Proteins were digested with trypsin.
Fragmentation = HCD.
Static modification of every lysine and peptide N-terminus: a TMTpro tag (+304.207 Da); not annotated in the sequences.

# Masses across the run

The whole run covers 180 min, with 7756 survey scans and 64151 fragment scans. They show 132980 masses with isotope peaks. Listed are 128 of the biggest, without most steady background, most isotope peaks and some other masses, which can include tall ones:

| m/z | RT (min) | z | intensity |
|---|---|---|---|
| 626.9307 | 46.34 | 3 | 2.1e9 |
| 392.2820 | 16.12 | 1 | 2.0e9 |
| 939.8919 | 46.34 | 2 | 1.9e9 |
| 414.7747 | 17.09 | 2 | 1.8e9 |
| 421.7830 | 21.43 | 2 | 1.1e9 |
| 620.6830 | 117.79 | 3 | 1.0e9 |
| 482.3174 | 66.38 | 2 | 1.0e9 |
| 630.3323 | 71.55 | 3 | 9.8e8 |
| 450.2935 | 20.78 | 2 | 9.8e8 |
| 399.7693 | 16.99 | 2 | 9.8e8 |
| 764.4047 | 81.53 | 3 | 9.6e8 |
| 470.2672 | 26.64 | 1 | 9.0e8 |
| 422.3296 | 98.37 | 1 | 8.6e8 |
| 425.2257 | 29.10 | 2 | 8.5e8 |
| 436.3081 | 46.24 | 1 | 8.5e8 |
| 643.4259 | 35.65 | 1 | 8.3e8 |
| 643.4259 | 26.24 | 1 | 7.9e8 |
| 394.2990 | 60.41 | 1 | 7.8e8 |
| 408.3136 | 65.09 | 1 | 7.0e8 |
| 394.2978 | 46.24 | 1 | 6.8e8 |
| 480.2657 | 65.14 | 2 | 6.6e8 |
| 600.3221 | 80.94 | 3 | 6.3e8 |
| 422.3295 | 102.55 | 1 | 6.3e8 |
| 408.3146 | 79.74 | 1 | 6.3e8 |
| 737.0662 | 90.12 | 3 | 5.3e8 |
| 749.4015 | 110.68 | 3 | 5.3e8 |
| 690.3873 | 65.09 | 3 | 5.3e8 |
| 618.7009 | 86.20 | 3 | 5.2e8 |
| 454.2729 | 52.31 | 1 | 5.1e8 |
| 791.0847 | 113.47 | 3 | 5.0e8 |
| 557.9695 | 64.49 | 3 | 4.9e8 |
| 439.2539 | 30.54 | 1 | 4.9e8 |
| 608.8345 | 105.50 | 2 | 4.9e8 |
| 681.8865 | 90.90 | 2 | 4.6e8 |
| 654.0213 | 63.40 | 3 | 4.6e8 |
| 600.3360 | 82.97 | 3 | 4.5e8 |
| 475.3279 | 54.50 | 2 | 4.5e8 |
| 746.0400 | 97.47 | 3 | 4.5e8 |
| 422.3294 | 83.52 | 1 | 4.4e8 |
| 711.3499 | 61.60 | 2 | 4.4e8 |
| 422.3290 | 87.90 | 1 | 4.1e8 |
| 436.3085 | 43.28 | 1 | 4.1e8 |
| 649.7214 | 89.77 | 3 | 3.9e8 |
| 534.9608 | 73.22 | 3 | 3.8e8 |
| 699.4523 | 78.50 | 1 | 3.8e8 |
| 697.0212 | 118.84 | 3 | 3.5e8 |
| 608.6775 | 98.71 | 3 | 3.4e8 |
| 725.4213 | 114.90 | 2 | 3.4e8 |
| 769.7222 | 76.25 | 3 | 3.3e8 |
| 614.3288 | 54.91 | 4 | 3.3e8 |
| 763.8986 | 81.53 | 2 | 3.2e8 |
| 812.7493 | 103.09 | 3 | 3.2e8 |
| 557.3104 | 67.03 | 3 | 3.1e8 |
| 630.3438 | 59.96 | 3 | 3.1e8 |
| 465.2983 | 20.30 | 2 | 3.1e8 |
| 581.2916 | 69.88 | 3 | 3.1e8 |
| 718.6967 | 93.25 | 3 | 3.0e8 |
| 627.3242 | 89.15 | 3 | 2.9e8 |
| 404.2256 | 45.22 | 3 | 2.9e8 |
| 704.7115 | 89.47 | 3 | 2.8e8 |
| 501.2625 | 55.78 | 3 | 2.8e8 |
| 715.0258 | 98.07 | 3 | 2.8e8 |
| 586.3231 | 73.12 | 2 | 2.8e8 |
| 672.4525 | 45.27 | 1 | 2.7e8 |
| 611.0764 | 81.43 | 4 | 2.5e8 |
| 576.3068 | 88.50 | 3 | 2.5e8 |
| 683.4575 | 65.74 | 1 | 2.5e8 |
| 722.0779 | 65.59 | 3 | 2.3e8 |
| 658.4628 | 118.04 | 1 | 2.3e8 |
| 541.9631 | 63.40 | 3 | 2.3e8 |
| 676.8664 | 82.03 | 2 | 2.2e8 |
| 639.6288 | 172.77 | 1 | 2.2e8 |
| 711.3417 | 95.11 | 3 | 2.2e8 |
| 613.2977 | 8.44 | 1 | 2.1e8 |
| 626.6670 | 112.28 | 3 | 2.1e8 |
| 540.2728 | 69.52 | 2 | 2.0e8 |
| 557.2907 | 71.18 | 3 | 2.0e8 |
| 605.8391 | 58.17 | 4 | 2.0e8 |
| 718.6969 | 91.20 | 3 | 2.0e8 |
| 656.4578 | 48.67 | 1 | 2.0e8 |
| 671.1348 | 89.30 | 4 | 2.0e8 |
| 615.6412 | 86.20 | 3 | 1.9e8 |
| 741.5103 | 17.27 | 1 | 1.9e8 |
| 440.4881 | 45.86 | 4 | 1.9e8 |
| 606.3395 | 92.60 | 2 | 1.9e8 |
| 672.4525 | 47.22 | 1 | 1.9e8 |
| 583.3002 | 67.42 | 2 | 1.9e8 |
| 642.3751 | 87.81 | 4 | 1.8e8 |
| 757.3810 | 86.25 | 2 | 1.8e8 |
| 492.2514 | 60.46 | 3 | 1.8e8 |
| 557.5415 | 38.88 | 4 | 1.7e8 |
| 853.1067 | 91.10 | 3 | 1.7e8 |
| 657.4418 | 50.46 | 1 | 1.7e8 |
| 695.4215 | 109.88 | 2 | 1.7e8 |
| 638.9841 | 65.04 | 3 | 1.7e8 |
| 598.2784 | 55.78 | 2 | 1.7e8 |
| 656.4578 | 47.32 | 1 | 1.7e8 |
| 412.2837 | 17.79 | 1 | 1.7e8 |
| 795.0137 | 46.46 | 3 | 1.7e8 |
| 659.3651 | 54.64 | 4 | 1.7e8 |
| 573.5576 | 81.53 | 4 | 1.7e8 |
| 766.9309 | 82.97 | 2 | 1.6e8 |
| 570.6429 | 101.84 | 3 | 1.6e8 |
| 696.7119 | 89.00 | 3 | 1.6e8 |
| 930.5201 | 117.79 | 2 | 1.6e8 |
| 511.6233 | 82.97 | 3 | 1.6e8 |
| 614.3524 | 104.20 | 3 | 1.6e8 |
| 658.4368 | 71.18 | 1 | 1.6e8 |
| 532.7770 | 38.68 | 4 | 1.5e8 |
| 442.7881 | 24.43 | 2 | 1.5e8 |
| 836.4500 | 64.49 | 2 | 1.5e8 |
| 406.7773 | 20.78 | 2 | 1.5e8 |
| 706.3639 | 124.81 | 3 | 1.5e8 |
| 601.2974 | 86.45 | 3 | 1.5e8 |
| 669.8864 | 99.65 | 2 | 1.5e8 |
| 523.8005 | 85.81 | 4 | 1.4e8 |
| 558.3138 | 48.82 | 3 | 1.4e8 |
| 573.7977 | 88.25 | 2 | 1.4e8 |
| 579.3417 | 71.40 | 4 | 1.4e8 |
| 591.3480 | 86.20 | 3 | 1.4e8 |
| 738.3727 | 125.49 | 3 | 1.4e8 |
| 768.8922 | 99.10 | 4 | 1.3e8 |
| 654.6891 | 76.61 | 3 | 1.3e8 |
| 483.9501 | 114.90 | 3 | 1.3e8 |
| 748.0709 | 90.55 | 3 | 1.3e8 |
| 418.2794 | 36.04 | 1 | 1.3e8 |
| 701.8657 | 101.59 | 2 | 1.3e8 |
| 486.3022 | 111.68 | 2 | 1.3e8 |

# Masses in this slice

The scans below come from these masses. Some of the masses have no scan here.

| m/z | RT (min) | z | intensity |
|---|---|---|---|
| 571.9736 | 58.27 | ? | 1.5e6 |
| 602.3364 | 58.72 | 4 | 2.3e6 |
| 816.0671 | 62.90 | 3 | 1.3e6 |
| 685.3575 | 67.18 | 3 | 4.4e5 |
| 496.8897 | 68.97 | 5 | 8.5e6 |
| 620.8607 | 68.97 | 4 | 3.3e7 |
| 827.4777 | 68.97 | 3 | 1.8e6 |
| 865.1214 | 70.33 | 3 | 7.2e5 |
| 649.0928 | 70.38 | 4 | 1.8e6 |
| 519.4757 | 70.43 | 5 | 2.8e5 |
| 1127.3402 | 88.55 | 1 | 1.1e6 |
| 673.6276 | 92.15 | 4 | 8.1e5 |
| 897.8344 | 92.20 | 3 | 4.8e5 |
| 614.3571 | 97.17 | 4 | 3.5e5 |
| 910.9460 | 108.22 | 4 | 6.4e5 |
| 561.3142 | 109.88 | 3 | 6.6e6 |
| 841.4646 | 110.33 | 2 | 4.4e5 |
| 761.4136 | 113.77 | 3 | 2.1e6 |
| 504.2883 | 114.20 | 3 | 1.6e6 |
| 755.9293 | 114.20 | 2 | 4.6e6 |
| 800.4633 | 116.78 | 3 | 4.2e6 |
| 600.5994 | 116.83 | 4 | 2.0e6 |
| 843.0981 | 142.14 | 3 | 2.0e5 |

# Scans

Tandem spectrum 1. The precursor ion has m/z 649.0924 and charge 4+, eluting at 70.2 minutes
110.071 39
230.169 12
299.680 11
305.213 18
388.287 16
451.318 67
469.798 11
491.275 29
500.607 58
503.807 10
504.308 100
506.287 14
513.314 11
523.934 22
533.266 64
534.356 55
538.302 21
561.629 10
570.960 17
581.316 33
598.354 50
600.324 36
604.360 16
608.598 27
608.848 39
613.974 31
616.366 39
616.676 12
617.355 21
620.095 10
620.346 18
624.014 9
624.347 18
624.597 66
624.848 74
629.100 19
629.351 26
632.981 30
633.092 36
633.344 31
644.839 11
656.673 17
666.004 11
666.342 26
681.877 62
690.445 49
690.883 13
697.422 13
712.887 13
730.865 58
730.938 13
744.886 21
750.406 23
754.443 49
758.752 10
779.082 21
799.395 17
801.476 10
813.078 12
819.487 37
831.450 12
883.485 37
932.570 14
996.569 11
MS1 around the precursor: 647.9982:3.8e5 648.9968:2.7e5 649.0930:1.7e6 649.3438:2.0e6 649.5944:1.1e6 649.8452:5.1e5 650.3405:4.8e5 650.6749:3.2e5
Leading candidate: NSKS(ph)PEEHLEGVM(ox)K (confidence 99%)
Marked peaks:
504.31 → b4-98^2+
624.85 → precursor-98^4+ isotope
451.32 → y1
624.60 → precursor-98^4+
533.27 → b8^3+
681.88 → b7-98^2+
730.87 → b7^2+
534.36 → y2-64
598.35 → y2
690.45 → y4-64
754.44 → y4
110.07 → immonium H
819.49 → y5-64
883.49 → y5
633.09 → precursor-64^4+
633.34 → precursor-64^4+ isotope
613.97 → b10^3+
632.98 → b11^3+
666.34 → b6^2+
750.41 → b8-98^2+
744.89 → y10^2+
617.36 → b6-98^2+
305.21 → cleaved tag
570.96 → b9^3+
799.40 → b8^2+
506.29 → b2
932.57 → y6-64
697.42 → y3
712.89 → y10-64^2+
666.00 → b12^3+
469.80 → b3^2+
644.84 → precursor-17^4+
996.57 → y6
299.68 → y2^2+

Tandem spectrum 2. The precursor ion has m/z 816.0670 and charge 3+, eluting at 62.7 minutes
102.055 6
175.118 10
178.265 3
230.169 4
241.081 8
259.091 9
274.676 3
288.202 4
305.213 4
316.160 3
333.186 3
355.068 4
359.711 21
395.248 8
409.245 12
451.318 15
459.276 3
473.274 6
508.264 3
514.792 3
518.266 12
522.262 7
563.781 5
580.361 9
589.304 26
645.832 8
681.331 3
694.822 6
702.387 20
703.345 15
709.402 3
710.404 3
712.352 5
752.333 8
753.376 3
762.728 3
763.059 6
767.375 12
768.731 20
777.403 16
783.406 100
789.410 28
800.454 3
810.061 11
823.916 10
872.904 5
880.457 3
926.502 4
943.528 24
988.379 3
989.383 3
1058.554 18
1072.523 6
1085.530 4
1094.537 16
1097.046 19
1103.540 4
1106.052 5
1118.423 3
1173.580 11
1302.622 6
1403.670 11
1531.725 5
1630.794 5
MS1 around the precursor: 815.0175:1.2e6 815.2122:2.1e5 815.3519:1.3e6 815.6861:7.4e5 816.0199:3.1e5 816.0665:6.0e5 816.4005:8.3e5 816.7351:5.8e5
Leading candidate: SRTS(ph)VQTEDDQLIAGQSAR (confidence 60%) or S(ph)RTSVQTEDDQLIAGQSAR (confidence 30%) or SRT(ph)SVQTEDDQLIAGQSAR (confidence 10%)
The site of the modification is ambiguous.
Marked peaks (top candidate):
783.41 → precursor-98^3+
589.30 → y6
943.53 → y9
359.71 → b4-98^2+
702.39 → y7
1058.55 → y10
703.35 → b10-98^2+
409.25 → b5-98^2+
518.27 → y5
767.38 → b11-98^2+
1403.67 → y13
810.06 → precursor-18^3+
1173.58 → y11
175.12 → y1
823.92 → b12-98^2+
752.33 → b10^2+
645.83 → b9-98^2+
522.26 → b6^2+
102.06 → immonium E
1302.62 → y12
473.27 → b6-98^2+
694.82 → b9^2+
1630.79 → y15
872.90 → b12^2+
1531.73 → y14
563.78 → b7-18^2+
305.21 → cleaved tag
926.50 → y9-17
316.16 → y3-17
274.68 → b2^2+
880.46 → b13-98^2+
333.19 → y3

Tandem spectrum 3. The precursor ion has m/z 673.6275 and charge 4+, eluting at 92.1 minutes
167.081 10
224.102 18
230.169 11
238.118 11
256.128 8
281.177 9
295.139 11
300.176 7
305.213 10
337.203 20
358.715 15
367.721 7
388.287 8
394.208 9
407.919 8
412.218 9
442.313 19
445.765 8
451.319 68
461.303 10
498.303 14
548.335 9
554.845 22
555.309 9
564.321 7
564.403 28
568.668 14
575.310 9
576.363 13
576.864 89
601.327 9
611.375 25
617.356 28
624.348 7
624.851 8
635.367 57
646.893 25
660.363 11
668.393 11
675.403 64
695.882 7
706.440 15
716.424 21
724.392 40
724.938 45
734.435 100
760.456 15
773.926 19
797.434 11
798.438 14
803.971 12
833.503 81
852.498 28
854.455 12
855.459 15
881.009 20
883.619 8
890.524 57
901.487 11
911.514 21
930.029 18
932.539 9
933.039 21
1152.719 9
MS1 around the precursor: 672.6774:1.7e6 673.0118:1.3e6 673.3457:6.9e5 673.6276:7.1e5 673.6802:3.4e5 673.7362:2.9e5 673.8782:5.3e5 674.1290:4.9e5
Leading candidate: GVSSVVGPSAVGAS(ph)PGDKK (confidence 99%)
Marked peaks:
734.44 → b5
576.86 → y5^2+
833.50 → b6
451.32 → y1
675.40 → y8-98^2+
635.37 → b4
890.52 → b7
724.94 → y9-98^2+
724.39 → y8^2+
617.36 → b4-18
852.50 → y12-98^2+
646.89 → y7-98^2+
611.38 → y6-98^2+
716.42 → b5-18
881.01 → y13-98^2+
442.31 → y2^2+
773.93 → y9^2+
760.46 → y10-98^2+
706.44 → a5
803.97 → y11-98^2+
660.36 → y6^2+
238.12 → int. PSA-18
901.49 → y12^2+
305.21 → cleaved tag
461.30 → b2
412.22 → int. PSAVG
601.33 → y12^3+
548.34 → b3
1152.72 → y5
883.62 → y2
256.13 → int. PSA
695.88 → y7^2+

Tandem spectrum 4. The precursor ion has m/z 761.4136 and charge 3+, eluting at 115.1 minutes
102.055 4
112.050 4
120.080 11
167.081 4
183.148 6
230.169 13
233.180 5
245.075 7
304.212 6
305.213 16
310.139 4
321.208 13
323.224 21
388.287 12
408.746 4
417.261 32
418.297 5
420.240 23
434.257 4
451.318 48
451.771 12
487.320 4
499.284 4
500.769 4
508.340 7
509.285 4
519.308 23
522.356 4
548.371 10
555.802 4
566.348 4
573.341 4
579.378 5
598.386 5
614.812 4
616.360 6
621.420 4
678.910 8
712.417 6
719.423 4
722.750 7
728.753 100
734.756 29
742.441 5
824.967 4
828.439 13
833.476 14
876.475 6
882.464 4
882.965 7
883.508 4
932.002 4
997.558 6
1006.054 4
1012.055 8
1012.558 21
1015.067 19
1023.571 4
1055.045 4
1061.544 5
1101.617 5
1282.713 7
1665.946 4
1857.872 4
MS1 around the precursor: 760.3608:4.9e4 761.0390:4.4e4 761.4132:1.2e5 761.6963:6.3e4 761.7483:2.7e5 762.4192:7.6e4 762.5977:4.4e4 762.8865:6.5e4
Leading candidate: DVPPDILLDS(ph)PERK (confidence 99%)
Marked peaks:
728.75 → precursor-98^3+
451.32 → y1
417.26 → y4^2+
519.31 → b2
420.24 → b1
305.21 → cleaved tag
833.48 → y12-98^2+
828.44 → b5
451.77 → y5-98^2+
678.91 → y9-98^2+
882.97 → y12^2+ isotope
1282.71 → b9
616.36 → b3
304.21 → y2^2+
102.06 → immonium E
882.46 → y12^2+
932.00 → y13^2+
408.75 → y4-17^2+
310.14 → int. PPD
614.81 → y7^2+
1665.95 → y12-98
509.29 → y6-98^2+

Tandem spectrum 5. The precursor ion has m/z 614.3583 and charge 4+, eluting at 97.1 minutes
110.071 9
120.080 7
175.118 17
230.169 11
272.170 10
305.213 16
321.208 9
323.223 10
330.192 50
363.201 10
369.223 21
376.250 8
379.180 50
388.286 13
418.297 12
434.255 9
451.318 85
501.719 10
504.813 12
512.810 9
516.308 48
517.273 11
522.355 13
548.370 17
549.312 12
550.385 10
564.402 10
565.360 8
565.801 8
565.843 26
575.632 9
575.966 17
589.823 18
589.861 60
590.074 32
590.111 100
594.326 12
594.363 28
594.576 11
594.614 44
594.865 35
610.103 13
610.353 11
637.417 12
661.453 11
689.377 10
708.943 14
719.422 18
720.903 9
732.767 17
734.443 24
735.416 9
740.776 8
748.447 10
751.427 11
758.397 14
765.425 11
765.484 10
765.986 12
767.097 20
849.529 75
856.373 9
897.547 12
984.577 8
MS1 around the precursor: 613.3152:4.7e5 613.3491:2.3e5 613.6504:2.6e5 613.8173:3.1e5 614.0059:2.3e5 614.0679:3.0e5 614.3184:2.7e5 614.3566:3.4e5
Leading candidate: ERS(ph)PALKSPLQSVVVR (confidence 55%)
Marked peaks:
590.11 → precursor-98^4+ isotope
849.53 → y13^2+
589.86 → precursor-98^4+
379.18 → b3^2+
330.19 → b3-98^2+
175.12 → y1
305.21 → cleaved tag
708.94 → y10^2+
610.10 → precursor-17^4+
897.55 → y8
765.99 → y11^2+ isotope
610.35 → precursor-17^4+ isotope
765.48 → y11^2+
434.26 → b1
984.58 → y9

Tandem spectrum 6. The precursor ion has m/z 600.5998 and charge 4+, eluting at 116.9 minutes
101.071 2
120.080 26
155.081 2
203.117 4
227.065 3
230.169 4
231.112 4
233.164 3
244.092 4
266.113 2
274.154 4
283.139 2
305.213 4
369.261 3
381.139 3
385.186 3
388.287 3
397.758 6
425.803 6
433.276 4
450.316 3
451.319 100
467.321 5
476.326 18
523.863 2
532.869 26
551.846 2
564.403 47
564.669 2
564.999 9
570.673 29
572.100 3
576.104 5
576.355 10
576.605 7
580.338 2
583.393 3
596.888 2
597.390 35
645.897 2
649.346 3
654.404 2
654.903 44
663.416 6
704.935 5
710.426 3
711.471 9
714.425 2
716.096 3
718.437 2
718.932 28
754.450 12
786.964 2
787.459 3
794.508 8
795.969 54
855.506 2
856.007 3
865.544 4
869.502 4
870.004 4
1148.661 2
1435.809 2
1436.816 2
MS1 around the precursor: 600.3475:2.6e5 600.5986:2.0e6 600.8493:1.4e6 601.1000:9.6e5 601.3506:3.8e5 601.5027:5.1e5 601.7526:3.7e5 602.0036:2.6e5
Leading candidate: KLTLEDQAT(ph)FIK (confidence 99%)
Marked peaks:
451.32 → y1
795.97 → b9-98^2+
564.40 → y2
654.90 → b6^2+
597.39 → b5^2+
718.93 → b7^2+
532.87 → b4^2+
120.08 → immonium F
476.33 → b3^2+
754.45 → b8^2+
576.36 → precursor-98^4+ isotope
711.47 → y3
794.51 → y4-98
576.61 → precursor-98^4+ 2nd isotope
425.80 → b2^2+
397.76 → y4-98^2+
467.32 → b3-18^2+
576.10 → precursor-98^4+
870.00 → b10-98^2+ isotope
244.09 → int. DQ
305.21 → cleaved tag
869.50 → b10-98^2+
433.28 → y5-98^2+
865.54 → y5-98
369.26 → b1^2+
101.07 → immonium Q
645.90 → b6-18^2+
523.86 → b4-18^2+

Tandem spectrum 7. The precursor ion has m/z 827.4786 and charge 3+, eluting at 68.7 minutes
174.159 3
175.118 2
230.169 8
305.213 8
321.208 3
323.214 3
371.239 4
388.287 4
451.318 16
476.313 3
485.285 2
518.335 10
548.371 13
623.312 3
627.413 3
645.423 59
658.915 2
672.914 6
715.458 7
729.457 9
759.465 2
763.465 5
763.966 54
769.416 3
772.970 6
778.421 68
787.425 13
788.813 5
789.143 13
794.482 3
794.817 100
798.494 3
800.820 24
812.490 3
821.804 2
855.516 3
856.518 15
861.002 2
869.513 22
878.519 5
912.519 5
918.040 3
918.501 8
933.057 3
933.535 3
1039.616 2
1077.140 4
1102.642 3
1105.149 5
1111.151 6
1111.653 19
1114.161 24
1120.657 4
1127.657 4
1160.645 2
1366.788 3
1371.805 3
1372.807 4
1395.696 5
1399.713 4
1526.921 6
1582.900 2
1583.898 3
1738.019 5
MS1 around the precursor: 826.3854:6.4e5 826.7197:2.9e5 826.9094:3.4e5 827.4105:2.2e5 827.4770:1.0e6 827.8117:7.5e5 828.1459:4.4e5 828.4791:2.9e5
Leading candidate: GRPPAEKLS(ph)PNPPK (confidence 99%)
Marked peaks:
794.82 → precursor-98^3+
645.42 → y3
763.97 → b9-98^2+
869.51 → b11-98^2+
451.32 → y1
856.52 → y5
548.37 → y2
518.34 → b2
729.46 → b8^2+
305.21 → cleaved tag
918.50 → b11^2+
1526.92 → b9-98
672.91 → b7^2+
1738.02 → b11-98
912.52 → b6
933.06 → y12-98^2+
627.41 → y3-18
323.21 → y3^2+
918.04 → b12-98^2+
812.49 → b10-98^2+
821.80 → precursor-17^3+
759.47 → y4

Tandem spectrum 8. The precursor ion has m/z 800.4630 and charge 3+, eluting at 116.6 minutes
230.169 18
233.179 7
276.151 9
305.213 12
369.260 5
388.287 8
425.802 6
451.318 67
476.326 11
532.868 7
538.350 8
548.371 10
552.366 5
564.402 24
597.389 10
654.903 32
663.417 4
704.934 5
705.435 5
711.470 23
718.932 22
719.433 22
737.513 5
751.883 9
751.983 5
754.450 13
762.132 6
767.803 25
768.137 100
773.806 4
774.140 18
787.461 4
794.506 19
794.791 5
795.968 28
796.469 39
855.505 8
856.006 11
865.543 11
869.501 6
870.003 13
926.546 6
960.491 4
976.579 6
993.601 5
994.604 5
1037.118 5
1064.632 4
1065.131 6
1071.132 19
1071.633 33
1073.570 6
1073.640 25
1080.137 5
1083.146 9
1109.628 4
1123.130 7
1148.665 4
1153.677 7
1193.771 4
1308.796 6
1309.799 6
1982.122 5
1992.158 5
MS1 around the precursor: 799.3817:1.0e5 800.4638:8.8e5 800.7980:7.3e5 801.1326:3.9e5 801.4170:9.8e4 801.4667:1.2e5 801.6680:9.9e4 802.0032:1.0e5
The same neutral mass as scan 6, in a different charge state and at about the same time. The peaks in common include that scan's b4^2+, b5^2+, b6^2+, b7^2+, b8^2+, y1, y2 and y3.
Leading candidate: KLTLEDQAT(ph)FIK (confidence 99%)
Marked peaks:
451.32 → y1
796.47 → b9-98^2+ isotope
654.90 → b6^2+
795.97 → b9-98^2+
767.80 → precursor-98^3+
564.40 → y2
711.47 → y3
719.43 → b7^2+ isotope
718.93 → b7^2+
794.51 → y4-98
754.45 → b8^2+
305.21 → cleaved tag
476.33 → b3^2+
865.54 → y5-98
597.39 → b5^2+
532.87 → b4^2+
425.80 → b2^2+
1309.80 → b6 isotope
1308.80 → b6
1073.57 → y6-18
869.50 → b10-98^2+
369.26 → b1^2+
994.60 → y6-98 isotope
794.79 → precursor-17^3+
737.51 → b1
993.60 → y6-98
1193.77 → b5

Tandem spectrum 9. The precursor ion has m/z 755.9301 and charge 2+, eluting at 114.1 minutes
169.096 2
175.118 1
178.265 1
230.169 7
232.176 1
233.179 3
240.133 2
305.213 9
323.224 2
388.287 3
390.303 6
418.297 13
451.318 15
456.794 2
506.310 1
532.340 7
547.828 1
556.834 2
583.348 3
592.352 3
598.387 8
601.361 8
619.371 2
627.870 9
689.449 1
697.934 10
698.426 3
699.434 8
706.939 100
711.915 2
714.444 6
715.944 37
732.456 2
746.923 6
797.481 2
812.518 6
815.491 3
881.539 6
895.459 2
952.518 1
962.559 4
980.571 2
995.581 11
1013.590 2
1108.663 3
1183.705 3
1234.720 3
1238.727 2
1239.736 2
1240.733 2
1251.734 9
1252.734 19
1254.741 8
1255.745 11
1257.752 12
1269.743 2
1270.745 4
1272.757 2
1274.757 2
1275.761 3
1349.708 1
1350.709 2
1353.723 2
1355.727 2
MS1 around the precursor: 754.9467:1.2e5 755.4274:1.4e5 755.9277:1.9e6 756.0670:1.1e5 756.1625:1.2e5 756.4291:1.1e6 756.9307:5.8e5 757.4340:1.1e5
Leading candidate: INS(ph)LTFK (confidence 99%)
Marked peaks:
706.94 → precursor-98^2+
451.32 → y1
418.30 → b1
995.58 → y6-98
305.21 → cleaved tag
601.36 → b3-98
598.39 → y2
699.43 → y3
532.34 → b2
390.30 → a1
812.52 → y4
746.92 → precursor-18^2+
714.44 → b4-98
881.54 → y5-98
962.56 → b6-98
815.49 → b5-98
895.46 → b5-18

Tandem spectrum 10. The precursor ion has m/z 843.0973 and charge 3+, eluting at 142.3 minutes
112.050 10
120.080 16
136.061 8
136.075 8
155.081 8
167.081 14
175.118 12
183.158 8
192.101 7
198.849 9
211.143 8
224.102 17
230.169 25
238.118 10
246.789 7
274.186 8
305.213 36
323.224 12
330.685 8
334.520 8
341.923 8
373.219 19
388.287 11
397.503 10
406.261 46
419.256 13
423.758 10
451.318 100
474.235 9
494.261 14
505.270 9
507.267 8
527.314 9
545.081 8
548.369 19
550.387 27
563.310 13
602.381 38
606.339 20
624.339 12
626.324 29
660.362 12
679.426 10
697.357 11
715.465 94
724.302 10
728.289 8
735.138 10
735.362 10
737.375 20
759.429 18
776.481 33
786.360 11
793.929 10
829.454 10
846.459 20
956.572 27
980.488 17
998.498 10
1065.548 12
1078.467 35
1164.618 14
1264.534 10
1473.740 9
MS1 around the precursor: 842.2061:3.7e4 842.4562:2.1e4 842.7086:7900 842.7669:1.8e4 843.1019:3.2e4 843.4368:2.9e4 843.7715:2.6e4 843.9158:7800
Leading candidate: TPVLPSGPPIADPWAPSS(ph)PTR (confidence 85%) or TPVLPSGPPIADPWAPS(ph)SPTR (confidence 10%)
The site of the modification is ambiguous.
Marked peaks (top candidate):
715.47 → b4
406.26 → b1
602.38 → b3
305.21 → cleaved tag
1078.47 → y9
626.32 → y6-98
956.57 → b7
737.38 → y14-98^2+
373.22 → y3
980.49 → y9-98
494.26 → int. PPIAD
175.12 → y1
697.36 → y7-98
786.36 → y14^2+
1264.53 → y11
724.30 → y6
1473.74 → y14-98

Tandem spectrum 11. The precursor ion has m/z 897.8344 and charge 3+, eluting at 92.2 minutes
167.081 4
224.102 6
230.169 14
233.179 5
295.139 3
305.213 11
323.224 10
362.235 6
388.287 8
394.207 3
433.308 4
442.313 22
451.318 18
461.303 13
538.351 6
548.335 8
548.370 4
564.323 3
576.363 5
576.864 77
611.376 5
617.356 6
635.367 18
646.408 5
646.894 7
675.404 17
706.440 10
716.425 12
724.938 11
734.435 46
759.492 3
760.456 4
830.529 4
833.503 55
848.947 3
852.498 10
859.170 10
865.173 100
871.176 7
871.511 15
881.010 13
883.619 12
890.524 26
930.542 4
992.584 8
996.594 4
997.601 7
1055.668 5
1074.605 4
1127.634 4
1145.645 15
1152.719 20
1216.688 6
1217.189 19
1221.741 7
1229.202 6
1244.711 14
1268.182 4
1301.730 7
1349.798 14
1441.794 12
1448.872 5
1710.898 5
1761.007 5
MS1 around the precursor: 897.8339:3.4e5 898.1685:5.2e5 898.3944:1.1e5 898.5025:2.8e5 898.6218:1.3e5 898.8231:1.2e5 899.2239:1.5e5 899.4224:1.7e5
The same neutral mass as scan 3, in a different charge state and at about the same time. Shared peaks include that scan's b5, b6, b7, y1, y2, y2^2+, y5 and y5^2+.
Leading candidate: GVSSVVGPSAVGAS(ph)PGDKK (confidence 99%)
Marked peaks:
865.17 → precursor-98^3+
576.86 → y5^2+
833.50 → b6
734.44 → b5
890.52 → b7
442.31 → y2^2+
1152.72 → y5
451.32 → y1
635.37 → b4
675.40 → y8-98^2+
1145.65 → b10
1244.71 → b11
1349.80 → y8-98
461.30 → b2
881.01 → y13-98^2+
1441.79 → b14-98
883.62 → y2
716.43 → b5-18
724.94 → y9-98^2+
305.21 → cleaved tag
852.50 → y12-98^2+
706.44 → a5
548.34 → b3
646.89 → y7-98^2+
1221.74 → y6-98
1301.73 → b12
362.24 → b1
617.36 → b4-18
1761.01 → y13-98
1055.67 → y4
1710.90 → b17-98
1448.87 → y9-98
611.38 → y6-98^2+
433.31 → a2
760.46 → y10-98^2+
1127.63 → b10-18
930.54 → y14-98^2+
1074.61 → b9

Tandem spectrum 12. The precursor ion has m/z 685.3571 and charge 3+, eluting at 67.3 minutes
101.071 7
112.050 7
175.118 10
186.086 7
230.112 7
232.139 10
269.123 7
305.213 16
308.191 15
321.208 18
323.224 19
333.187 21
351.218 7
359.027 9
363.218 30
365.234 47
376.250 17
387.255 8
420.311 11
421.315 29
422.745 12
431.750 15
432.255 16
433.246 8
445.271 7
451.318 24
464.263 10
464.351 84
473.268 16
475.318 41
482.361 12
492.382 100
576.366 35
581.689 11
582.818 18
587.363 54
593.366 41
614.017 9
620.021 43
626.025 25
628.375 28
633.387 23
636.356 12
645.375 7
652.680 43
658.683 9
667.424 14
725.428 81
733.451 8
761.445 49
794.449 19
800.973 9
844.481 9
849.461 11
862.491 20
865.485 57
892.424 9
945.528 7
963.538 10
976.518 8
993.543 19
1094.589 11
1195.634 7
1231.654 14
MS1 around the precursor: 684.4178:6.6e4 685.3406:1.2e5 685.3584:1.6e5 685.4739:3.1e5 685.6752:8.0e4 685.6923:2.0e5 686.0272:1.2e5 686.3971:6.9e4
Leading candidate: AVTGQTTQAS(ph)PPVVTGR (confidence 99%)
Marked peaks:
725.43 → y7
865.49 → y9-98
761.45 → b5
475.32 → b2
576.37 → b3
363.22 → y7^2+
628.38 → y6
633.39 → b4
333.19 → y3
862.49 → b6
794.45 → y8-98
993.54 → y10-98
376.25 → b1
432.26 → y4
305.21 → cleaved tag
1231.65 → b10-98
1094.59 → y11-98
963.54 → b7
175.12 → y1
232.14 → y2
892.42 → y8
844.48 → b6-18
733.45 → a5
433.25 → y9-98^2+
1195.63 → y12-98
945.53 → b7-18
186.09 → int. GQ
101.07 → immonium Q
230.11 → int. QT

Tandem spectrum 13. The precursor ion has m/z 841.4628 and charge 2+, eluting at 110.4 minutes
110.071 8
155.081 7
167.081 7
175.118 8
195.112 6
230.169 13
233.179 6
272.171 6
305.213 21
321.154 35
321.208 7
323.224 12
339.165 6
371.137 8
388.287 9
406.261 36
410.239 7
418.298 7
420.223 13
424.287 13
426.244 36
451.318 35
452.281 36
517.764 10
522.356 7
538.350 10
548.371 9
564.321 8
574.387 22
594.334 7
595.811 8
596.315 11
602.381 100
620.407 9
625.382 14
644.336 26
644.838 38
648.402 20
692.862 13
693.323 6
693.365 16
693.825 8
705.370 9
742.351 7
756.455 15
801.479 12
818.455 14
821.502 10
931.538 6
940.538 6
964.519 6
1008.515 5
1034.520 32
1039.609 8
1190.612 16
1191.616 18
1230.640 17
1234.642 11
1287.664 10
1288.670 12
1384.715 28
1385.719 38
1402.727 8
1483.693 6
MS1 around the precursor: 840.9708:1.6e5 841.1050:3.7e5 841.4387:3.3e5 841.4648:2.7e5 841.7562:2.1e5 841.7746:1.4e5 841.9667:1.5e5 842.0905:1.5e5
Leading candidate: FPVPT(ph)YAAK (confidence 85%) or FPVPTY(ph)AAK (confidence 10%)
The site of the modification is ambiguous.
Marked peaks (top candidate):
452.28 → b1
451.32 → y1
1034.52 → y6
305.21 → cleaved tag
648.40 → b3
1230.64 → y8
756.46 → y4
424.29 → a1
517.76 → y6^2+
620.41 → a3
522.36 → y2

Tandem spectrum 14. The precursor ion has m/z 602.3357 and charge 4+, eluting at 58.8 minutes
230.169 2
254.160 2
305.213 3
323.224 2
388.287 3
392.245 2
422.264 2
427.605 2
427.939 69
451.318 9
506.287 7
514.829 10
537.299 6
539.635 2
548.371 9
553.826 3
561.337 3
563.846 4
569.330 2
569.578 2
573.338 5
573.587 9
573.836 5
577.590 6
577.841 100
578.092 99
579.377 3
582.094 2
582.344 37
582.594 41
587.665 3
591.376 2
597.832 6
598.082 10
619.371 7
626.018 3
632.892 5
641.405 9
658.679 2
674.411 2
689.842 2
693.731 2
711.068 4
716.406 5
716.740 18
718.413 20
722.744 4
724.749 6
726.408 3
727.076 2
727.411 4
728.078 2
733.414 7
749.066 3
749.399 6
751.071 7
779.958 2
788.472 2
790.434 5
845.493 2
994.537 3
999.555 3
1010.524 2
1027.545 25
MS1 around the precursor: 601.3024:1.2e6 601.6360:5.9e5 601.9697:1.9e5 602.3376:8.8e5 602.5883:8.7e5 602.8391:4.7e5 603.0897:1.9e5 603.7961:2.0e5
Leading candidate: SNINGPGT(ph)PRPLNRPK (confidence 95%)
Marked peaks:
577.84 → precursor-98^4+
578.09 → precursor-98^4+ isotope
427.94 → y8^3+
1027.55 → b8-98
514.83 → y6^2+
598.08 → precursor-17^4+
548.37 → y2
641.41 → y8^2+
451.32 → y1
506.29 → b2
733.41 → b4
619.37 → b3
597.83 → precursor-18^4+
790.43 → b5
632.89 → y8-17^2+
305.21 → cleaved tag
539.64 → y11^3+
254.16 → int. PR
689.84 → b10^2+
788.47 → y12-98^2+
591.38 → a3
845.49 → y13-98^2+
392.25 → b1

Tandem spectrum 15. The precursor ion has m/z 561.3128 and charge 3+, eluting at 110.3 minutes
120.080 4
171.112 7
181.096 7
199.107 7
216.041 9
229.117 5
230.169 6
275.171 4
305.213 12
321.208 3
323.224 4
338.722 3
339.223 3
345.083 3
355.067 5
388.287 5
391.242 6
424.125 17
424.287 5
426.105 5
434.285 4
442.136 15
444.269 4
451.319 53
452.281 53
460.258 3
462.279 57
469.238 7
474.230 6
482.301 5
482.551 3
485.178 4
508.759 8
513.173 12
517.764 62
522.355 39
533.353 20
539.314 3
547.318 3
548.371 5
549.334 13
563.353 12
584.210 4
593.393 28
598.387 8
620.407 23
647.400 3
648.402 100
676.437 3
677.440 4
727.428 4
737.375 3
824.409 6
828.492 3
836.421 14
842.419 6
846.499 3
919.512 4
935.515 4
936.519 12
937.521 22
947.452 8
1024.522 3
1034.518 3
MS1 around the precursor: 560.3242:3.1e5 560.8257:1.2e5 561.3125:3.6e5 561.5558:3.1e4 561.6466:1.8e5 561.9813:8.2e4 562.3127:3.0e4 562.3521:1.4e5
Same neutral mass as scan 13, in a different charge state and at about the same time. A modification may sit on another residue here, which would move the fragments between the two sites. Recurring here: scan 13's b1, b3, y1, y2, y6 and y6^2+.
Leading candidate: FPVPTY(ph)AAK (confidence 99%)
Marked peaks:
648.40 → b3
517.76 → y6^2+
452.28 → b1
451.32 → y1
522.36 → y2
593.39 → y3
620.41 → a3
424.13 → int. PTY(ph)-18
442.14 → int. PTY(ph)
836.42 → y4
549.33 → b2
305.21 → cleaved tag
513.17 → int. PTY(ph)A
216.04 → immonium Y(ph)
508.76 → y6-18^2+
199.11 → int. PT
181.10 → int. PT-18
171.11 → int. PT-28
469.24 → y5^2+
424.29 → a1
584.21 → int. PTY(ph)AA
120.08 → immonium F
1034.52 → y6
846.50 → b5
345.08 → int. TY(ph)
828.49 → b5-18

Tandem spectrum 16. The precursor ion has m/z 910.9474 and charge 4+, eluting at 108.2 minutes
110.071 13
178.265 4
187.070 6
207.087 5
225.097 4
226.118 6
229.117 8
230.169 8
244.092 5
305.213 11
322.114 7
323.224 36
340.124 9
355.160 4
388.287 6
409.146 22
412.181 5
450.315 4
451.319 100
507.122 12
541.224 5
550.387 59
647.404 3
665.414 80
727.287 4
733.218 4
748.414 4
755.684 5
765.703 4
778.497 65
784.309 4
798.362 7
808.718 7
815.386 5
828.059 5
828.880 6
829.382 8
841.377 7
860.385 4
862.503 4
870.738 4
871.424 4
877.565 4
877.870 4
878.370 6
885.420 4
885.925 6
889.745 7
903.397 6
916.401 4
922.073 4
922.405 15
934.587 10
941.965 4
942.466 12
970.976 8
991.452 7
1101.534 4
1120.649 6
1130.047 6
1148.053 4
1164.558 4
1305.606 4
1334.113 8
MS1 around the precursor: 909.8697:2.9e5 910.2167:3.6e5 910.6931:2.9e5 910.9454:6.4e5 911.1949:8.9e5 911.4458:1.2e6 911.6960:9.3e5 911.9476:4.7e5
Leading candidate: DSHS(ph)PEGSTATYHLLGPQEEGEGVLDVK (confidence 65%) or DSHSPEGS(ph)TATYHLLGPQEEGEGVLDVK (confidence 5%) or DS(ph)HSPEGSTATYHLLGPQEEGEGVLDVK (confidence 5%)
The site of the modification is ambiguous.
Marked peaks (top candidate):
451.32 → y1
665.41 → y3
778.50 → y4
550.39 → y2
110.07 → immonium H
305.21 → cleaved tag
934.59 → y6
229.12 → int. LD
829.38 → b13-98^2+ isotope
828.88 → b13-98^2+
187.07 → int. EG
1120.65 → y8
885.93 → b14-98^2+ isotope
226.12 → int. PQ
878.37 → b13^2+ isotope
244.09 → int. GEG
412.18 → int. GPQE
207.09 → int. SH-18
541.22 → int. PQEEG
355.16 → int. PQE
885.42 → b14-98^2+
941.97 → b15-98^2+
922.07 → b23^3+
877.57 → y5
225.10 → int. SH
877.87 → b13^2+
647.40 → y3-18

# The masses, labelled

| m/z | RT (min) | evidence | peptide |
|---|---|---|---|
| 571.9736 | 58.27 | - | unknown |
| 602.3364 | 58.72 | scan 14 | SNINGPGT(ph)PRPLNRPK |
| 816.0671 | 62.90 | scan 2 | SRTS(ph)VQTEDDQLIAGQSAR (site uncertain) |
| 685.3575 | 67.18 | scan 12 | AVTGQTTQAS(ph)PPVVTGR |
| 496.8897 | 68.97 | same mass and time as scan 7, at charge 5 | GRPPAEKLS(ph)PNPPK |
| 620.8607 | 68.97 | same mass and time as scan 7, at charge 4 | GRPPAEKLS(ph)PNPPK |
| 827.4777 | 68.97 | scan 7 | GRPPAEKLS(ph)PNPPK |
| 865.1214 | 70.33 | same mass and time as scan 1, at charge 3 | NSKS(ph)PEEHLEGVM(ox)K |
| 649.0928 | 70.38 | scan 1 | NSKS(ph)PEEHLEGVM(ox)K |
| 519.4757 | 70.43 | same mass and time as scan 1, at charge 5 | NSKS(ph)PEEHLEGVM(ox)K |
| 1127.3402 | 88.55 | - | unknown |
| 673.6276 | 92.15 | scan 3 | GVSSVVGPSAVGAS(ph)PGDKK |
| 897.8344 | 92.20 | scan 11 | GVSSVVGPSAVGAS(ph)PGDKK |
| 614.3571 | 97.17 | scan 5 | ERS(ph)PALKSPLQSVVVR (uncertain) |
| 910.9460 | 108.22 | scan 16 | DSHS(ph)PEGSTATYHLLGPQEEGEGVLDVK (uncertain) |
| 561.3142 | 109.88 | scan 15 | FPVPTY(ph)AAK |
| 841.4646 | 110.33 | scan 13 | FPVPT(ph)YAAK (site uncertain) |
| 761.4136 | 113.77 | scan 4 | DVPPDILLDS(ph)PERK |
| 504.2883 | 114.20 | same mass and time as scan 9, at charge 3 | INS(ph)LTFK |
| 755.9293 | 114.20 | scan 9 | INS(ph)LTFK |
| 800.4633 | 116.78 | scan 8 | KLTLEDQAT(ph)FIK |
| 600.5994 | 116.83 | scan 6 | KLTLEDQAT(ph)FIK |
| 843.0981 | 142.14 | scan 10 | TPVLPSGPPIADPWAPSS(ph)PTR (site uncertain) |